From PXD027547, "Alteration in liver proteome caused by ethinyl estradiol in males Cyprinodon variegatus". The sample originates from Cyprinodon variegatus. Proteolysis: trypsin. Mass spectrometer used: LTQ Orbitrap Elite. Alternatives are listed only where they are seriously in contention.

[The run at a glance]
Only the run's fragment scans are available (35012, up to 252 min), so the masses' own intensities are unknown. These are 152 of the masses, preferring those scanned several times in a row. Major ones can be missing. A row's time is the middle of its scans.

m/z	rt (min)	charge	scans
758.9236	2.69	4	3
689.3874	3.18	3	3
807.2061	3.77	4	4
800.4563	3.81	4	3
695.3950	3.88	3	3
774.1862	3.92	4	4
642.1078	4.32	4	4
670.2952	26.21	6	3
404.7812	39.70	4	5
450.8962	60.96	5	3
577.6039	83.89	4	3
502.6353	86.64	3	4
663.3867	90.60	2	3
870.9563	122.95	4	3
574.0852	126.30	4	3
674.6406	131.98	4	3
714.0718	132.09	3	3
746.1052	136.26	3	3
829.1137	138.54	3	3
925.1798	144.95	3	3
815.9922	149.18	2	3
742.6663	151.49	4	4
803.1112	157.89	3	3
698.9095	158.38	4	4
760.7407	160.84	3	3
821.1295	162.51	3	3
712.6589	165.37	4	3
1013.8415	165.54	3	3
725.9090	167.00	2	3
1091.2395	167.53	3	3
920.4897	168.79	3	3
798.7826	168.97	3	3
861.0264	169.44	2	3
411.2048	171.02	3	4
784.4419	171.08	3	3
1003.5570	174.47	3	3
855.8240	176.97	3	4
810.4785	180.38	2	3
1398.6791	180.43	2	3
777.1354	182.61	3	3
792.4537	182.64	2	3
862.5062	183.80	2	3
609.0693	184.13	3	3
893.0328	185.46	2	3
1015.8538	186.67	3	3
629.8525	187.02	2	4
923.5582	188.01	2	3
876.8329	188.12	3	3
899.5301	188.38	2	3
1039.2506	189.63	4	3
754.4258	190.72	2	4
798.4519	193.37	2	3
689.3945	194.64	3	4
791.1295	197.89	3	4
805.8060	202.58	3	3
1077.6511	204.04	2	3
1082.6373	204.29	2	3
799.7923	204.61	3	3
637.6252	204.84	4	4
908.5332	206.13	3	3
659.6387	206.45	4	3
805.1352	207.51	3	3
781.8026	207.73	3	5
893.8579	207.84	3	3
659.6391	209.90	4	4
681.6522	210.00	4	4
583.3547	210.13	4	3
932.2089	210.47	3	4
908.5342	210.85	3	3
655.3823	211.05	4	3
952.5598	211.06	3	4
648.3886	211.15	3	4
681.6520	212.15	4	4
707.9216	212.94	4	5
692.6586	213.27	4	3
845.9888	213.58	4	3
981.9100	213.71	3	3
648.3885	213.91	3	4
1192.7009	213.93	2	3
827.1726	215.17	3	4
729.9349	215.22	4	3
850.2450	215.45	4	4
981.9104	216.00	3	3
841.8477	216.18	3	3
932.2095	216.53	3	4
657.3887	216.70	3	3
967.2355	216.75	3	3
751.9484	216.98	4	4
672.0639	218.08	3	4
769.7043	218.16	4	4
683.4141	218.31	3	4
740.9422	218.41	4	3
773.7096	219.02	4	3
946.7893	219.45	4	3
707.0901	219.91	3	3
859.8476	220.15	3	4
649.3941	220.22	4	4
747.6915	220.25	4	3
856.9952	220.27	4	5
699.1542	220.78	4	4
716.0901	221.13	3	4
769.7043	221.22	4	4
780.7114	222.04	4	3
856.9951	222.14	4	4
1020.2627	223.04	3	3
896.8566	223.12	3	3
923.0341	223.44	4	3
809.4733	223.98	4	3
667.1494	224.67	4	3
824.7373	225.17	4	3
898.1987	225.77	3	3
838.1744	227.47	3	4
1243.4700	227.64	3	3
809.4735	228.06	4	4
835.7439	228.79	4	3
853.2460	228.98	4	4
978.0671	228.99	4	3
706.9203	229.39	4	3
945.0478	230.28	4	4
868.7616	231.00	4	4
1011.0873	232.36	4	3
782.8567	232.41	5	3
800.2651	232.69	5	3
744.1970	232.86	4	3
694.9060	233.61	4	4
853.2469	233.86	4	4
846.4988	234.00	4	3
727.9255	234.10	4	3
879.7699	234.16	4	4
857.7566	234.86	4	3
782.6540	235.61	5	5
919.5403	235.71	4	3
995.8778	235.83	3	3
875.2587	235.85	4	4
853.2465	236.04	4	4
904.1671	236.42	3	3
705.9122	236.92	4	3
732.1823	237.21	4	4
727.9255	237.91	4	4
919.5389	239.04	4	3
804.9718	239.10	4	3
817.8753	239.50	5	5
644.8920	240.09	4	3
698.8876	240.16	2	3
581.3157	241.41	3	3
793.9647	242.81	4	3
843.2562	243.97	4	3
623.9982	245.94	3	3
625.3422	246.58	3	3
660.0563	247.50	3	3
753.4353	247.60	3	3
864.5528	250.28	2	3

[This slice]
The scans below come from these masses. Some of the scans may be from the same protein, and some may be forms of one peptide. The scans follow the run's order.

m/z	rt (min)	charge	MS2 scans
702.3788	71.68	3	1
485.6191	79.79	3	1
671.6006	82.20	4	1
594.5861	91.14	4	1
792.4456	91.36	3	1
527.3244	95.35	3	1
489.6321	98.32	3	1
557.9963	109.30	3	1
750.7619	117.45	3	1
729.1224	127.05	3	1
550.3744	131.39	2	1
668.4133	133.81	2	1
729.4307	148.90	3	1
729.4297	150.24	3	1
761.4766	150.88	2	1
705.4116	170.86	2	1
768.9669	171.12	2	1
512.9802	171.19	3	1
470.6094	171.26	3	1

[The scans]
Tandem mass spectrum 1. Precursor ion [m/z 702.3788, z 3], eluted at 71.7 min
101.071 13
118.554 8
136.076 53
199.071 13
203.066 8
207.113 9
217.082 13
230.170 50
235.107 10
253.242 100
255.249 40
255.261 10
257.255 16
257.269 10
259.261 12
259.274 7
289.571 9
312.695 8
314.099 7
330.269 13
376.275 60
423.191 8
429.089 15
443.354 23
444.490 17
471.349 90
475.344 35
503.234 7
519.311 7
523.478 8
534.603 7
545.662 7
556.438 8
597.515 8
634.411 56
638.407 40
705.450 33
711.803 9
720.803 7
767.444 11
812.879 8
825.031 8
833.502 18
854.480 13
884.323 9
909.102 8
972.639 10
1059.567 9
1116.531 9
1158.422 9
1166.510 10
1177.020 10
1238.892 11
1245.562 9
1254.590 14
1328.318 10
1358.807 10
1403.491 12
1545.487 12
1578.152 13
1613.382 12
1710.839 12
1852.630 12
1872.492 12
Candidates:
* K[TMT6plex]IYAQSDSESEYVK[TMT6plex] | 98%
From: Cytochrome P450 4V2 (A0A3Q2E6G6)
Ions assigned:
m/z 376.275: y1 +K[TMT6plex]
m/z 475.344: y2 +V
m/z 638.407: y3 +Y
m/z 767.444: y4 +E
m/z 854.480: y5 +S
m/z 471.349: b2 +K[TMT6plex]I
m/z 634.411: b3 +Y
m/z 705.450: b4 +A
m/z 833.502: b5 +Q
m/z 330.269: a1
m/z 443.354: a2
m/z 199.071: int(SE-H2O)
m/z 203.066: int(SD)
m/z 207.113: int(YA-CO)
m/z 217.082: int(SE)
m/z 235.107: int(YA)
m/z 101.071: Q immonium
m/z 136.076: Y immonium
m/z 230.170: tag ion

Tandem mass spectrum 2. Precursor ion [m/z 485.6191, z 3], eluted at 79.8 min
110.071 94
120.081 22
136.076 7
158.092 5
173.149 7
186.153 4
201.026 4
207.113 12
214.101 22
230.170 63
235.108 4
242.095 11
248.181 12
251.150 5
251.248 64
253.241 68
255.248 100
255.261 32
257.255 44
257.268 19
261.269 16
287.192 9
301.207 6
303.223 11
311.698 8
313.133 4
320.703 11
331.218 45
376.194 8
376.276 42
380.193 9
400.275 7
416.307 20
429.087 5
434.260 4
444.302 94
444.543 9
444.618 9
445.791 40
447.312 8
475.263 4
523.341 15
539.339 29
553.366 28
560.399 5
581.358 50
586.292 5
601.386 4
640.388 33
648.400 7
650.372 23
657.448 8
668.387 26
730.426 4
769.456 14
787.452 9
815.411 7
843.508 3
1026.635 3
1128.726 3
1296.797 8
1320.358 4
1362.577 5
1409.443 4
Candidates:
* [TMT6plex]-TLHSFTYK[TMT6plex] | 99%
From: Cytochrome P450 4V2 (A0A3Q2E6G6)
Ions assigned:
m/z 376.276: y1 +K[TMT6plex]
m/z 539.339: y2 +Y
m/z 640.388: y3 +T
m/z 787.452: y4 +F
m/z 331.218: b1 +[TMT6plex]-T
m/z 444.302: b2 +L
m/z 581.358: b3 +H
m/z 668.387: b4 +S
m/z 303.223: a1
m/z 416.307: a2
m/z 553.366: a3
m/z 207.113: int(SF-CO)
m/z 235.108: int(SF)
m/z 251.150: int(LH)
m/z 110.071: H immonium
m/z 120.081: F immonium
m/z 136.076: Y immonium
m/z 230.170: tag ion

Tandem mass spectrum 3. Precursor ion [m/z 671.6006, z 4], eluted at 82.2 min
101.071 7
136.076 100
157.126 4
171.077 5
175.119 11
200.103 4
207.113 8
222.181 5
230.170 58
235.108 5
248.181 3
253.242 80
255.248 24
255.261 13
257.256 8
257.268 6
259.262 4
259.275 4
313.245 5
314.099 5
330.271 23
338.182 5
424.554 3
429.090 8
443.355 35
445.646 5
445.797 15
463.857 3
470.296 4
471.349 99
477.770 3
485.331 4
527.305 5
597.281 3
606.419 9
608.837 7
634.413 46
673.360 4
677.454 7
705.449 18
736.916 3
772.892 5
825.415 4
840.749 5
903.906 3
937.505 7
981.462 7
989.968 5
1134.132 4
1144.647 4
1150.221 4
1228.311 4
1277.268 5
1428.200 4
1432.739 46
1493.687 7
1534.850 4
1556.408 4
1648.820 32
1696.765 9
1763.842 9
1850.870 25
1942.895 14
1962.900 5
Compared with scan 1, the neutral mass is about 578.26 Da heavier. The peaks in common include scan 1's b2, b3 and b4. Moved by the same mass: that scan's y5 to 1432.739 (y9 here).
Candidates:
* K[TMT6plex]IYAQSDSESEYVK[TMT6plex]C[Carbamidomethyl]VYR | 98%
From: Cytochrome P450 4V2 (A0A3Q2E6G6)
Ions assigned:
m/z 175.119: y1 +R
m/z 338.182: y2 +Y
m/z 597.281: y4 +C[Carbamidomethyl]V
m/z 477.770: y5 2+ +K[TMT6plex]
m/z 527.305: y6 2+ +V
m/z 608.837: y7 2+ +Y
m/z 673.360: y8 2+ +E
m/z 1432.739: y9 +S
m/z 1648.820: y11 +SE
m/z 1763.842: y12 +D
m/z 1850.870: y13 +S
m/z 989.968: y14 2+ +Q
m/z 471.349: b2 +K[TMT6plex]I
m/z 634.413: b3 +Y
m/z 705.449: b4 +A
m/z 937.505: y5-NH3
m/z 772.892: y10-NH3 2+
m/z 981.462: y14-NH3 2+
m/z 330.271: a1
m/z 443.355: a2
m/z 606.419: a3
m/z 677.454: a4
m/z 200.103: int(AQ)
m/z 207.113: int(YA-CO)
m/z 235.108: int(YA)
m/z 101.071: Q immonium
m/z 136.076: Y immonium
m/z 230.170: tag ion

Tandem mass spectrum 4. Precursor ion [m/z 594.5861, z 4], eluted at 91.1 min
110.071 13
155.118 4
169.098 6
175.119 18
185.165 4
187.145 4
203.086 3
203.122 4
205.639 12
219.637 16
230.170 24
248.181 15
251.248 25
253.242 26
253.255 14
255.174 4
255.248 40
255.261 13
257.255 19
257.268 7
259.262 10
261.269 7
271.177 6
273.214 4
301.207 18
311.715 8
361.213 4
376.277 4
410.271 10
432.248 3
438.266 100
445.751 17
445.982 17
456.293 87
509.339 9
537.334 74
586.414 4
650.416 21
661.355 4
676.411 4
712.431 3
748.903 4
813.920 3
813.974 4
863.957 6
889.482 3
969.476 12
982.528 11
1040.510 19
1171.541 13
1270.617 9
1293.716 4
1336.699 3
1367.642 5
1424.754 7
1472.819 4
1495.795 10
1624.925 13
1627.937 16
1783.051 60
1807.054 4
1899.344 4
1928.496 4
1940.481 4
Candidates:
* [TMT6plex]-AHVIVMAATNRPNSIDPALR | 99%
From: Transitional endoplasmic reticulum ATPase (A0A3Q2CVW5)
Ions assigned:
m/z 175.119: y1 +R
m/z 456.293: y4 +PAL
m/z 982.528: y9
m/z 1424.754: y13
m/z 1495.795: y14 +A
m/z 813.920: y15 2+ +M
m/z 301.207: b1 +[TMT6plex]-A
m/z 438.266: b2 +H
m/z 219.637: b2 2+
m/z 537.334: b3 +V
m/z 650.416: b4 +I
m/z 271.177: y2-NH3
m/z 1336.699: y12-NH3
m/z 1472.819: b12-H2O
m/z 273.214: a1
m/z 410.271: a2
m/z 509.339: a3
m/z 169.098: int(PA)
m/z 203.086: int(MA)
m/z 110.071: H immonium
m/z 230.170: tag ion

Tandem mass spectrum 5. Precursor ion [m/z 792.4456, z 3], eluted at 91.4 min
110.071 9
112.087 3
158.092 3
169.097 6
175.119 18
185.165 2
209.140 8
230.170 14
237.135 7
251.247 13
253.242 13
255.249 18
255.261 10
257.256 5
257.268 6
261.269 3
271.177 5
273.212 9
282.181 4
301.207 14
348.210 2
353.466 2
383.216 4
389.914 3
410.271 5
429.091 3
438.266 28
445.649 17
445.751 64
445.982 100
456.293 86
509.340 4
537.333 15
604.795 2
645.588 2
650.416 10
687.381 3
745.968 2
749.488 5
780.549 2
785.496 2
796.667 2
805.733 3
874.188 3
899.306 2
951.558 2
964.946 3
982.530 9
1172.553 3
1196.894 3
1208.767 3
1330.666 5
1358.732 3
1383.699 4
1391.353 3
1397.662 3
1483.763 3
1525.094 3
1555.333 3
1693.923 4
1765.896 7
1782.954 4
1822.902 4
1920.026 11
Same neutral mass as scan 4, in a different charge state and at about the same time. The peaks in common include scan 4's b1, b2, b3, b4, y1, y4 and y9.
Candidates:
* [TMT6plex]-AHVIVMAATNRPNSIDPALR | 90%
From: Transitional endoplasmic reticulum ATPase (A0A3Q2CVW5)
Ions assigned:
m/z 175.119: y1 +R
m/z 456.293: y4 +PAL
m/z 982.530: y9
m/z 301.207: b1 +[TMT6plex]-A
m/z 438.266: b2 +H
m/z 537.333: b3 +V
m/z 650.416: b4 +I
m/z 749.488: b5 +V
m/z 951.558: b7 +MA
m/z 1920.026: b16
m/z 158.092: y1-NH3
m/z 271.177: y2-NH3
m/z 273.212: a1
m/z 410.271: a2
m/z 509.340: a3
m/z 282.181: int(PAL)
m/z 110.071: H immonium
m/z 112.087: R-NH3 immonium
m/z 230.170: tag ion

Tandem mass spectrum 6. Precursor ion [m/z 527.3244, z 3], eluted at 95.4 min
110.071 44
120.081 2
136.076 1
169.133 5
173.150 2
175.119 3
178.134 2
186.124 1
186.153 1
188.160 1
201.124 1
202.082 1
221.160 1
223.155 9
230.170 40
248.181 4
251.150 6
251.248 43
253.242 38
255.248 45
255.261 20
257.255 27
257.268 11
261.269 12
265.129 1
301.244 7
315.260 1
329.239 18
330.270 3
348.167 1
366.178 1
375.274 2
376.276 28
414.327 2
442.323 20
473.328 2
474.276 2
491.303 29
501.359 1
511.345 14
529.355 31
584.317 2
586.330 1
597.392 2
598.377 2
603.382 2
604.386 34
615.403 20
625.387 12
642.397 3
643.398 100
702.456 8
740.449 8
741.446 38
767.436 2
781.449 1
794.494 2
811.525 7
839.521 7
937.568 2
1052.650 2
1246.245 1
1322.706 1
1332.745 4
Candidates:
* [TMT6plex]-VLSNPVHLDK[TMT6plex] | 99%
From: Cytochrome P450 4V2 (A0A3Q2E6G6)
Ions assigned:
m/z 376.276: y1 +K[TMT6plex]
m/z 491.303: y2 +D
m/z 604.386: y3 +L
m/z 741.446: y4 +H
m/z 937.568: y6 +PV
m/z 329.239: b1 +[TMT6plex]-V
m/z 442.323: b2 +L
m/z 529.355: b3 +S
m/z 643.398: b4 +N
m/z 740.449: b5 +P
m/z 839.521: b6 +V
m/z 474.276: y2-NH3
m/z 511.345: b3-H2O
m/z 625.387: b4-H2O
m/z 301.244: a1
m/z 414.327: a2
m/z 501.359: a3
m/z 615.403: a4
m/z 811.525: a6
m/z 201.124: int(LS)
m/z 202.082: int(SN)
m/z 223.155: int(HL-CO)
m/z 251.150: int(HL)
m/z 366.178: int(HLD)
m/z 110.071: H immonium
m/z 230.170: tag ion

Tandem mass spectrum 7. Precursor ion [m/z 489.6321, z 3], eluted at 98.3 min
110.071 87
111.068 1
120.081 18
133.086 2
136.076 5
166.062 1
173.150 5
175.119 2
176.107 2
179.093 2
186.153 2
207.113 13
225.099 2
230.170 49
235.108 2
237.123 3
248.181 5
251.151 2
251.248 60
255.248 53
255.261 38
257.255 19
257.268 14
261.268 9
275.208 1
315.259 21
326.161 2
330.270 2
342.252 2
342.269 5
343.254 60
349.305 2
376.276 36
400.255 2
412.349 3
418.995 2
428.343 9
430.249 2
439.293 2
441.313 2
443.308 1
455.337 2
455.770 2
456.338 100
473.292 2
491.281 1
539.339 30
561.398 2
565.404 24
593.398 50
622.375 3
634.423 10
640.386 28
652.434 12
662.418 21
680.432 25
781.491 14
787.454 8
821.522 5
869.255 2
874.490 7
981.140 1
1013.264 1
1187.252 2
Candidates:
* [TMT6plex]-ILHSFTYK[TMT6plex] | 99%
From: a variant or close relative of Cytochrome P450 4V2 (A0A3Q2E6G6)
Ions assigned:
m/z 376.276: y1 +K[TMT6plex]
m/z 539.339: y2 +Y
m/z 640.386: y3 +T
m/z 787.454: y4 +F
m/z 874.490: y5 +S
m/z 343.254: b1 +[TMT6plex]-I
m/z 456.338: b2 +L
m/z 593.398: b3 +H
m/z 680.432: b4 +S
m/z 622.375: y3-H2O
m/z 662.418: b4-H2O
m/z 455.770: b6-H2O 2+
m/z 315.259: a1
m/z 428.343: a2
m/z 565.404: a3
m/z 652.434: a4
m/z 207.113: int(SF-CO)
m/z 225.099: int(HS)
m/z 235.108: int(SF)
m/z 251.151: int(LH)
m/z 110.071: H immonium
m/z 120.081: F immonium
m/z 136.076: Y immonium
m/z 230.170: tag ion

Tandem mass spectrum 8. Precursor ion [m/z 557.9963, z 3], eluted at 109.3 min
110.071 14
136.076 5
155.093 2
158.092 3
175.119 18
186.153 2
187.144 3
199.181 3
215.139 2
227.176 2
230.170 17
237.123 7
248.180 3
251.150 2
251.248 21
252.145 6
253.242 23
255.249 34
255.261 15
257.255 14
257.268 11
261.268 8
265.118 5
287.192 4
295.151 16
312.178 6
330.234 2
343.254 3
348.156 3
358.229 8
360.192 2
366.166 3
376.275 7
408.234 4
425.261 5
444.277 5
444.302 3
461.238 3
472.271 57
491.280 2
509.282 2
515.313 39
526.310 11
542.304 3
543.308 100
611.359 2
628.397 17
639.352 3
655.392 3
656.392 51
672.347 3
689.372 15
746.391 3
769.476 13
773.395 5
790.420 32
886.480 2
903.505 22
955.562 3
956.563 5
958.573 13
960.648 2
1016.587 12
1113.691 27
Candidates:
* [TMT6plex]-GANAIIITYTLHR | 99%
From: Cytochrome P450 4V2 (A0A3Q2E6G6)
Ions assigned:
m/z 175.119: y1 +R
m/z 312.178: y2 +H
m/z 425.261: y3 +L
m/z 526.310: y4 +T
m/z 689.372: y5 +Y
m/z 790.420: y6 +T
m/z 903.505: y7 +I
m/z 1016.587: y8 +I
m/z 287.192: b1 +[TMT6plex]-G
m/z 358.229: b2 +A
m/z 472.271: b3 +N
m/z 543.308: b4 +A
m/z 656.392: b5 +I
m/z 769.476: b6 +I
m/z 158.092: y1-NH3
m/z 295.151: y2-NH3
m/z 408.234: y3-NH3
m/z 509.282: y4-NH3
m/z 672.347: y5-NH3
m/z 773.395: y6-NH3
m/z 886.480: y7-NH3
m/z 330.234: a2
m/z 444.277: a3
m/z 515.313: a4
m/z 628.397: a5
m/z 187.144: int(IT-CO)
m/z 199.181: int(II-CO)
m/z 215.139: int(IT)
m/z 227.176: int(II)
m/z 237.123: int(TY-CO)
m/z 251.150: int(LH)
m/z 265.118: int(TY)
m/z 348.156: int(TYT-H2O)
m/z 366.166: int(TYT)
m/z 110.071: H immonium
m/z 136.076: Y immonium
m/z 230.170: tag ion

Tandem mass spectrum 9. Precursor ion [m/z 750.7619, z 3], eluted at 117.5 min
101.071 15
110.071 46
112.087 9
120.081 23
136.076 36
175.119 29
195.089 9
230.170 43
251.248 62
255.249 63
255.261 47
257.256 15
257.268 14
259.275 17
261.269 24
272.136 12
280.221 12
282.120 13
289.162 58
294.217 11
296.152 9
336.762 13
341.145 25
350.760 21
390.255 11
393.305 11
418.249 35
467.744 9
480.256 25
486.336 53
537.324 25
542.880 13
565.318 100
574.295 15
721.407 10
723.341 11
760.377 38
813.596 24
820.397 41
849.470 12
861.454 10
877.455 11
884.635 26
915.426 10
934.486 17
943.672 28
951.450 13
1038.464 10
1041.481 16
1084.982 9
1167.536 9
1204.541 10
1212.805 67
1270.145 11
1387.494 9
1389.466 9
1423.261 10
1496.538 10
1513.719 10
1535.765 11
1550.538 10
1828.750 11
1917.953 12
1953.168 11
Candidates:
* [TMT6plex]-K[TMT6plex]ILASLQSMPQDAAYR | 99%
From: NADH dehydrogenase [ubiquinone] 1 alpha subcomplex subunit 5 (A0A3Q2D9L7)
Ions assigned:
m/z 175.119: y1 +R
m/z 480.256: y4 +AAY
m/z 723.341: y6 +QD
m/z 820.397: y7 +P
m/z 1038.464: y9 +SM
m/z 294.217: b1 2+ +[TMT6plex]-K[TMT6plex]
m/z 350.760: b2 2+ +I
m/z 813.596: b3 +L
m/z 884.635: b4 +A
m/z 486.336: b5 2+ +S
m/z 542.880: b6 2+ +L
m/z 1212.805: b7 +Q
m/z 341.145: int(PQD)
m/z 101.071: Q immonium
m/z 112.087: R-NH3 immonium
m/z 136.076: Y immonium
m/z 230.170: tag ion

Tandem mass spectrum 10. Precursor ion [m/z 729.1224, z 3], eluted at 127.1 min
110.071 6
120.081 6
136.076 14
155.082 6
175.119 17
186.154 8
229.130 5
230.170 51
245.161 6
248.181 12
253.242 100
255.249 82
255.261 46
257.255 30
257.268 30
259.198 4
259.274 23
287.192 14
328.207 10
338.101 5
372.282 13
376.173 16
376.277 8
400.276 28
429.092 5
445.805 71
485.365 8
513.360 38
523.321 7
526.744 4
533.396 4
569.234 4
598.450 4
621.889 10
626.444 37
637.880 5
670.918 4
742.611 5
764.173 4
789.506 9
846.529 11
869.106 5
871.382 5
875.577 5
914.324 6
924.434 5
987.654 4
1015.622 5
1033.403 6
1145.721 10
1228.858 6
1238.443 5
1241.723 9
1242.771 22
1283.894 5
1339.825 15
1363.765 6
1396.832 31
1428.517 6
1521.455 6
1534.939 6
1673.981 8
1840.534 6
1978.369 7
Candidates:
* [TMT6plex]-GILLYGPPGTGK[TMT6plex]TLIAR | 99%
From: Transitional endoplasmic reticulum ATPase (A0A3Q2CVW5)
Ions assigned:
m/z 175.119: y1 +R
m/z 987.654: y7
m/z 1145.721: y9 +GT
m/z 1242.771: y10 +P
m/z 621.889: y10 2+
m/z 1339.825: y11 +P
m/z 287.192: b1 +[TMT6plex]-G
m/z 400.276: b2 +I
m/z 513.360: b3 +L
m/z 626.444: b4 +L
m/z 789.506: b5 +Y
m/z 846.529: b6 +G
m/z 229.130: y2-NH3
m/z 259.198: a1
m/z 372.282: a2
m/z 485.365: a3
m/z 598.450: a4
m/z 136.076: Y immonium
m/z 230.170: tag ion

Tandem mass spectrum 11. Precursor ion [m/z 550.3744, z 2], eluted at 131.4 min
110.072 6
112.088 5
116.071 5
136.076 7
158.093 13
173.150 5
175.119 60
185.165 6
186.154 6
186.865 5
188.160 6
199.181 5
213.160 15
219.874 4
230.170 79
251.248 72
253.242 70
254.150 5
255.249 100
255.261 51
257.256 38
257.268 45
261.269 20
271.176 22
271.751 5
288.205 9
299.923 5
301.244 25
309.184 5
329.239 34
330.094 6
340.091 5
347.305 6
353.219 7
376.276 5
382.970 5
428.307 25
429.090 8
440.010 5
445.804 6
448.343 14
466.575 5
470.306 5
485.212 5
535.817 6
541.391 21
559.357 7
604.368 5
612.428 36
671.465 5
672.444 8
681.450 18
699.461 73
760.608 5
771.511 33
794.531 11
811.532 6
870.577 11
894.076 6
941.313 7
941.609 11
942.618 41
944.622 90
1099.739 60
Candidates:
* [TMT6plex]-VVLASILR | 99%
From: Cytochrome P450 4V2 (A0A3Q2E6G6)
Ions assigned:
m/z 175.119: y1 +R
m/z 288.205: y2 +L
m/z 559.357: y5 +ASI
m/z 672.444: y6 +L
m/z 771.511: y7 +V
m/z 329.239: b1 +[TMT6plex]-V
m/z 428.307: b2 +V
m/z 541.391: b3 +L
m/z 612.428: b4 +A
m/z 699.461: b5 +S
m/z 158.093: y1-NH3
m/z 271.176: y2-NH3
m/z 470.306: y4-H2O
m/z 681.450: b5-H2O
m/z 794.531: b6-H2O
m/z 301.244: a1
m/z 671.465: a5
m/z 1099.739: precursor
m/z 112.088: R-NH3 immonium
m/z 230.170: tag ion

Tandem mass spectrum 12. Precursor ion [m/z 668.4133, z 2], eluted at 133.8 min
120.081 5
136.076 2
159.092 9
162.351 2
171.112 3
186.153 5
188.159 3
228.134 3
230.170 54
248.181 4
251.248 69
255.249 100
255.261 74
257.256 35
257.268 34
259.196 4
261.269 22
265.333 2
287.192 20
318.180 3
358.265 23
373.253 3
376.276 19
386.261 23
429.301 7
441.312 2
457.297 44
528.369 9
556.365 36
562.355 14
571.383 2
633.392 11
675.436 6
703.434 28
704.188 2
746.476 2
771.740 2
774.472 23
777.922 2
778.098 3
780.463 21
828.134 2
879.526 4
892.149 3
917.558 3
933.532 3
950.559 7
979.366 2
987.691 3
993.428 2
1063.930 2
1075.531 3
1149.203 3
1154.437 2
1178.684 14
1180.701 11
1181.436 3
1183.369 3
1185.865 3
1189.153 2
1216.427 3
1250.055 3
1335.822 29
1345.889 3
Candidates:
* [TMT6plex]-GVAVFAWK[TMT6plex] | 99%
From: Adenosylhomocysteinase like 1 (A0A3Q2CCV2)
Ions assigned:
m/z 376.276: y1 +K[TMT6plex]
m/z 562.355: y2 +W
m/z 633.392: y3 +A
m/z 780.463: y4 +F
m/z 879.526: y5 +V
m/z 950.559: y6 +A
m/z 287.192: b1 +[TMT6plex]-G
m/z 386.261: b2 +V
m/z 457.297: b3 +A
m/z 556.365: b4 +V
m/z 703.434: b5 +F
m/z 774.472: b6 +A
m/z 933.532: y6-NH3
m/z 259.196: a1
m/z 358.265: a2
m/z 429.301: a3
m/z 528.369: a4
m/z 675.436: a5
m/z 746.476: a6
m/z 1335.822: precursor
m/z 318.180: int(AVF)
m/z 120.081: F immonium
m/z 159.092: W immonium
m/z 230.170: tag ion

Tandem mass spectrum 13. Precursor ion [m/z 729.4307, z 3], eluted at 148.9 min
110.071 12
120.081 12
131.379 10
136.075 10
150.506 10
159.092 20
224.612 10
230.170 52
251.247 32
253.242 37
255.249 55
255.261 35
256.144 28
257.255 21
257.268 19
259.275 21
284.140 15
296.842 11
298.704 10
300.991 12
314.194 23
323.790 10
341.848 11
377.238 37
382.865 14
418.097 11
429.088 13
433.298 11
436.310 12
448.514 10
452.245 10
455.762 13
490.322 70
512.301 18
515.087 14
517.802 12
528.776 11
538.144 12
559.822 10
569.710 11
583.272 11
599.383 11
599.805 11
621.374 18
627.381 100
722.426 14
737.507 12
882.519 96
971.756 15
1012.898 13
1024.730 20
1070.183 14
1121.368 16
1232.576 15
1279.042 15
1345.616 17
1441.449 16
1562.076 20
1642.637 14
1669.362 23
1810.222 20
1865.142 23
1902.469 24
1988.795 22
Candidates:
* [TMT6plex]-FLHPWLGTGLLTSTGK[TMT6plex] | 99%
From: Cytochrome P450 4V2 (A0A3Q2E6G6)
Ions assigned:
m/z 433.298: y2 +GK[TMT6plex]
m/z 621.374: y4 +ST
m/z 722.426: y5 +T
m/z 377.238: b1 +[TMT6plex]-F
m/z 490.322: b2 +L
m/z 627.381: b3 +H
m/z 314.194: b3 2+
m/z 455.762: b5 2+ +PW
m/z 512.301: b6 2+ +L
m/z 599.383: a3
m/z 110.071: H immonium
m/z 120.081: F immonium
m/z 159.092: W immonium
m/z 230.170: tag ion

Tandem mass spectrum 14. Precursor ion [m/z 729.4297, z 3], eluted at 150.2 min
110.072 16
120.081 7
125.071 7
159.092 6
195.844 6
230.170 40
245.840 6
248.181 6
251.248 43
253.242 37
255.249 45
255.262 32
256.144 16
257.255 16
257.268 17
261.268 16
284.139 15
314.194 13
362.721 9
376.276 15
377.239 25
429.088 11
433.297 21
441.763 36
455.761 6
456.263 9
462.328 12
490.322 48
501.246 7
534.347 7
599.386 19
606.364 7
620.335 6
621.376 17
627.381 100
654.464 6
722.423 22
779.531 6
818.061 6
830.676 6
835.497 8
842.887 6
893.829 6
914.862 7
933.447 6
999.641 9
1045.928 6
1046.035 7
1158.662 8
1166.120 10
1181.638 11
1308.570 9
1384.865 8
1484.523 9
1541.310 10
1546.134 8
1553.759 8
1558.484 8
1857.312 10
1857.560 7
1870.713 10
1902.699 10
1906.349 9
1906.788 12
Same precursor as scan 13. Shared peaks include scan 13's b1, b2, b3, b3 2+, b5 2+, y2, y4 and y5.
Candidates:
* [TMT6plex]-FLHPWLGTGLLTSTGK[TMT6plex] | 99%
From: Cytochrome P450 4V2 (A0A3Q2E6G6)
Ions assigned:
m/z 376.276: y1 +K[TMT6plex]
m/z 433.297: y2 +G
m/z 534.347: y3 +T
m/z 621.376: y4 +S
m/z 722.423: y5 +T
m/z 377.239: b1 +[TMT6plex]-F
m/z 490.322: b2 +L
m/z 627.381: b3 +H
m/z 314.194: b3 2+
m/z 362.721: b4 2+ +P
m/z 455.761: b5 2+ +W
m/z 462.328: a2
m/z 599.386: a3
m/z 110.072: H immonium
m/z 120.081: F immonium
m/z 159.092: W immonium
m/z 230.170: tag ion

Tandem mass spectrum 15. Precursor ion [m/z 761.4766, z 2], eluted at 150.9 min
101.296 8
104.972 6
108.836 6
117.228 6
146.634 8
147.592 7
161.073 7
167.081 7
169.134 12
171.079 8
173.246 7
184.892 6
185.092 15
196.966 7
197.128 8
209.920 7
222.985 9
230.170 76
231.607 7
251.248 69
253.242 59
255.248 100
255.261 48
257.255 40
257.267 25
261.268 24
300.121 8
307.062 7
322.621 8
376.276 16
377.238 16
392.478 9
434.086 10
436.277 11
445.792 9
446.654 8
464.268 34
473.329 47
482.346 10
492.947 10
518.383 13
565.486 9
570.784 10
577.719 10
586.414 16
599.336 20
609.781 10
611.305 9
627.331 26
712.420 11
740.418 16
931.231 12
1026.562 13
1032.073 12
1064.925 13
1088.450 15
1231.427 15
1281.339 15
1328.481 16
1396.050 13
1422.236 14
Candidates:
* [TMT6plex]-FSYLPVLPK[TMT6plex] | 90%
From: Peroxisomal coenzyme A diphosphatase NUDT7 (A0A3Q2CMU2)
Ions assigned:
m/z 376.276: y1 +K[TMT6plex]
m/z 473.329: y2 +P
m/z 586.414: y3 +L
m/z 377.238: b1 +[TMT6plex]-F
m/z 464.268: b2 +S
m/z 627.331: b3 +Y
m/z 740.418: b4 +L
m/z 436.277: a2
m/z 599.336: a3
m/z 712.420: a4
m/z 230.170: tag ion

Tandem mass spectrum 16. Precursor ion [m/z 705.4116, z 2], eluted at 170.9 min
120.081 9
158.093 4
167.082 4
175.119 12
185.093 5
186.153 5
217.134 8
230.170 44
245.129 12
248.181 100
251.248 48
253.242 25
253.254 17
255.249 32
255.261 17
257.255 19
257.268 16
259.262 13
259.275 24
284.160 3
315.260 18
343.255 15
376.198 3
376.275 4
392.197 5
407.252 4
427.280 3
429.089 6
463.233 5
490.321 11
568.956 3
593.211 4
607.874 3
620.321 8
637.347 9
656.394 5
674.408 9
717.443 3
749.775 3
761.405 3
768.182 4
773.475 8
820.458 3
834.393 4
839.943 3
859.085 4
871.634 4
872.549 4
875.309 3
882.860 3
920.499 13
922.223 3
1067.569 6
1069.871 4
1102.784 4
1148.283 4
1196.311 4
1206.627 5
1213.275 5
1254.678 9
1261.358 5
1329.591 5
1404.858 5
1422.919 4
Candidates:
* [TMT6plex]-LFPSVPFFAR | 99%
From: Cytochrome P450 4V2 (A0A3Q2E6G6)
Ions assigned:
m/z 175.119: y1 +R
m/z 637.347: y5
m/z 920.499: y8 +PSV
m/z 1067.569: y9 +F
m/z 343.255: b1 +[TMT6plex]-L
m/z 490.321: b2 +F
m/z 674.408: b4 +PS
m/z 773.475: b5 +V
m/z 158.093: y1-NH3
m/z 376.198: y3-NH3
m/z 620.321: y5-NH3
m/z 656.394: b4-H2O
m/z 315.260: a1
m/z 120.081: F immonium
m/z 230.170: tag ion

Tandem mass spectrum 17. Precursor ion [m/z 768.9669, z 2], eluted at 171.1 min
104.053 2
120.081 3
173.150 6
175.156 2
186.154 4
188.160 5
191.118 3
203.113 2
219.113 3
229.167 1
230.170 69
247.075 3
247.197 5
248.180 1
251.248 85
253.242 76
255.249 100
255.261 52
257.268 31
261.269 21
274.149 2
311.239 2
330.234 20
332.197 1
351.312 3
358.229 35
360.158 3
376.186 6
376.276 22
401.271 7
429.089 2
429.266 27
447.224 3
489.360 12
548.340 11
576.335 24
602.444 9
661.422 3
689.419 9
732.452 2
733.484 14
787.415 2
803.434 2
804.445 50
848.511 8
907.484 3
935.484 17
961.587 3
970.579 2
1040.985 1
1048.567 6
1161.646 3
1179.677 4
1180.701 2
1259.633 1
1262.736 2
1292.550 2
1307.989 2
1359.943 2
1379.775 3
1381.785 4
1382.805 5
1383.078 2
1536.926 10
Candidates:
* [TMT6plex]-QAFLDMLLK[TMT6plex] | 99%
From: Cytochrome P450 4V2 (A0A3Q2E6G6)
Ions assigned:
m/z 376.276: y1 +K[TMT6plex]
m/z 489.360: y2 +L
m/z 602.444: y3 +L
m/z 733.484: y4 +M
m/z 848.511: y5 +D
m/z 961.587: y6 +L
m/z 358.229: b1 +[TMT6plex]-Q
m/z 429.266: b2 +A
m/z 576.335: b3 +F
m/z 689.419: b4 +L
m/z 804.445: b5 +D
m/z 935.484: b6 +M
m/z 1048.567: b7 +L
m/z 1161.646: b8 +L
m/z 787.415: b5-NH3
m/z 330.234: a1
m/z 401.271: a2
m/z 548.340: a3
m/z 661.422: a4
m/z 907.484: a6
m/z 1536.926: precursor
m/z 332.197: int(AFL)
m/z 360.158: int(LDM)
m/z 376.186: int(FLD)
m/z 447.224: int(AFLD)
m/z 104.053: M immonium
m/z 120.081: F immonium
m/z 230.170: tag ion

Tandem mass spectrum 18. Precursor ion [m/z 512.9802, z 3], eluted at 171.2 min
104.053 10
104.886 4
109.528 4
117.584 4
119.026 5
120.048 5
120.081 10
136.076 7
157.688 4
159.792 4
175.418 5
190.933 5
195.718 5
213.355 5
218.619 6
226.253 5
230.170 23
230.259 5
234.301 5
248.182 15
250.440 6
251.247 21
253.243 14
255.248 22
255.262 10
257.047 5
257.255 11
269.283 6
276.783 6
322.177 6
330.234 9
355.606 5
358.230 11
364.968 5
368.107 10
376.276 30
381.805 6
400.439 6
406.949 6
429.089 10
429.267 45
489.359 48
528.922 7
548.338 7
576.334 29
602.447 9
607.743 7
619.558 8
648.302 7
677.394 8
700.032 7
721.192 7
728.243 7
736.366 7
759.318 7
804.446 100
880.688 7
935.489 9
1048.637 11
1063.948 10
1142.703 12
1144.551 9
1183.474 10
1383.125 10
Same neutral mass as scan 17, in a different charge state and at about the same time. Shared peaks include that scan's b1, b2, b3, b5, b6, y1, y2 and y3.
Candidates:
* [TMT6plex]-QAFLDMLLK[TMT6plex] | 99%
From: Cytochrome P450 4V2 (A0A3Q2E6G6)
Ions assigned:
m/z 376.276: y1 +K[TMT6plex]
m/z 489.359: y2 +L
m/z 602.447: y3 +L
m/z 358.230: b1 +[TMT6plex]-Q
m/z 429.267: b2 +A
m/z 576.334: b3 +F
m/z 804.446: b5 +LD
m/z 935.489: b6 +M
m/z 330.234: a1
m/z 548.338: a3
m/z 104.053: M immonium
m/z 120.081: F immonium
m/z 230.170: tag ion

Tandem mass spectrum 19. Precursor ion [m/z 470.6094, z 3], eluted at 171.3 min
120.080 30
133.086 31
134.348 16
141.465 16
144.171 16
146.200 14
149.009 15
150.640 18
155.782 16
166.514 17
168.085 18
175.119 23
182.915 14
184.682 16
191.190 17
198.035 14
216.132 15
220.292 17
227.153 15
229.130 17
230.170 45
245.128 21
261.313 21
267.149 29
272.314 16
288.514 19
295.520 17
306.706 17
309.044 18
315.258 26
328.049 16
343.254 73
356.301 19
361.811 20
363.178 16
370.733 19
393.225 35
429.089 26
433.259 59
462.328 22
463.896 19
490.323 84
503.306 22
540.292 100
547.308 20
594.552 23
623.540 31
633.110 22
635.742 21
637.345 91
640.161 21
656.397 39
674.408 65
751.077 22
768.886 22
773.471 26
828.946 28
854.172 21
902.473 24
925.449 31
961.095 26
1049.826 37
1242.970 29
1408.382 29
The same neutral mass as scan 16, at another charge and at about the same time. Shared peaks include scan 16's b1, b2, b4, b5, y1 and y5.
Candidates:
* [TMT6plex]-LFPSVPFFAR | 99%
From: Cytochrome P450 4V2 (A0A3Q2E6G6)
Ions assigned:
m/z 175.119: y1 +R
m/z 393.225: y3 +FA
m/z 540.292: y4 +F
m/z 637.345: y5 +P
m/z 343.254: b1 +[TMT6plex]-L
m/z 490.323: b2 +F
m/z 674.408: b4 +PS
m/z 773.471: b5 +V
m/z 229.130: y2-NH3
m/z 656.397: b4-H2O
m/z 315.258: a1
m/z 462.328: a2
m/z 120.080: F immonium
m/z 230.170: tag ion

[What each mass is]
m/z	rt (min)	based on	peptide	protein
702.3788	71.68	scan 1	K[TMT6plex]IYAQSDSESEYVK[TMT6plex]	Cytochrome P450 4V2 (A0A3Q2E6G6)
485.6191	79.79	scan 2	[TMT6plex]-TLHSFTYK[TMT6plex]	Cytochrome P450 4V2 (A0A3Q2E6G6)
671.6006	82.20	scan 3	K[TMT6plex]IYAQSDSESEYVK[TMT6plex]C[Carbamidomethyl]VYR	Cytochrome P450 4V2 (A0A3Q2E6G6)
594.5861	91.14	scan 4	[TMT6plex]-AHVIVMAATNRPNSIDPALR	Transitional endoplasmic reticulum ATPase (A0A3Q2CVW5)
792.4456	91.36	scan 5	[TMT6plex]-AHVIVMAATNRPNSIDPALR	Transitional endoplasmic reticulum ATPase (A0A3Q2CVW5)
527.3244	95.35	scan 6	[TMT6plex]-VLSNPVHLDK[TMT6plex]	Cytochrome P450 4V2 (A0A3Q2E6G6)
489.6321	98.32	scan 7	[TMT6plex]-ILHSFTYK[TMT6plex]	a variant or close relative of Cytochrome P450 4V2 (A0A3Q2E6G6)
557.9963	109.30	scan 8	[TMT6plex]-GANAIIITYTLHR	Cytochrome P450 4V2 (A0A3Q2E6G6)
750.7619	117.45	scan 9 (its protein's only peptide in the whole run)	[TMT6plex]-K[TMT6plex]ILASLQSMPQDAAYR	NADH dehydrogenase [ubiquinone] 1 alpha subcomplex subunit 5 (A0A3Q2D9L7) (rests on one peptide)
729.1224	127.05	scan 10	[TMT6plex]-GILLYGPPGTGK[TMT6plex]TLIAR	Transitional endoplasmic reticulum ATPase (A0A3Q2CVW5)
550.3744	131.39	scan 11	[TMT6plex]-VVLASILR	Cytochrome P450 4V2 (A0A3Q2E6G6)
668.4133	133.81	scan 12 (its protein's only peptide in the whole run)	[TMT6plex]-GVAVFAWK[TMT6plex]	Adenosylhomocysteinase like 1 (A0A3Q2CCV2) (rests on one peptide)
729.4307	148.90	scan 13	[TMT6plex]-FLHPWLGTGLLTSTGK[TMT6plex]	Cytochrome P450 4V2 (A0A3Q2E6G6)
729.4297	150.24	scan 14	[TMT6plex]-FLHPWLGTGLLTSTGK[TMT6plex]	Cytochrome P450 4V2 (A0A3Q2E6G6)
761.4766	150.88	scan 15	[TMT6plex]-FSYLPVLPK[TMT6plex]	Peroxisomal coenzyme A diphosphatase NUDT7 (A0A3Q2CMU2)
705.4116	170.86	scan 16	[TMT6plex]-LFPSVPFFAR	Cytochrome P450 4V2 (A0A3Q2E6G6)
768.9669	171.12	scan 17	[TMT6plex]-QAFLDMLLK[TMT6plex]	Cytochrome P450 4V2 (A0A3Q2E6G6)
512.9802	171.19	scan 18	[TMT6plex]-QAFLDMLLK[TMT6plex]	Cytochrome P450 4V2 (A0A3Q2E6G6)
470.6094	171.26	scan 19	[TMT6plex]-LFPSVPFFAR	Cytochrome P450 4V2 (A0A3Q2E6G6)

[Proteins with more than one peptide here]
- Scans 1, 2, 3, 6, 7, 8, 11, 13, 14, 16, 17, 18 and 19: 10 peptides of Cytochrome P450 4V2 (A0A3Q2E6G6) or of its close relatives.
- Scans 4, 5 and 10: 2 peptides of Transitional endoplasmic reticulum ATPase (A0A3Q2CVW5). These scans cover residues 240-256 and 339-358 of its 806 residues.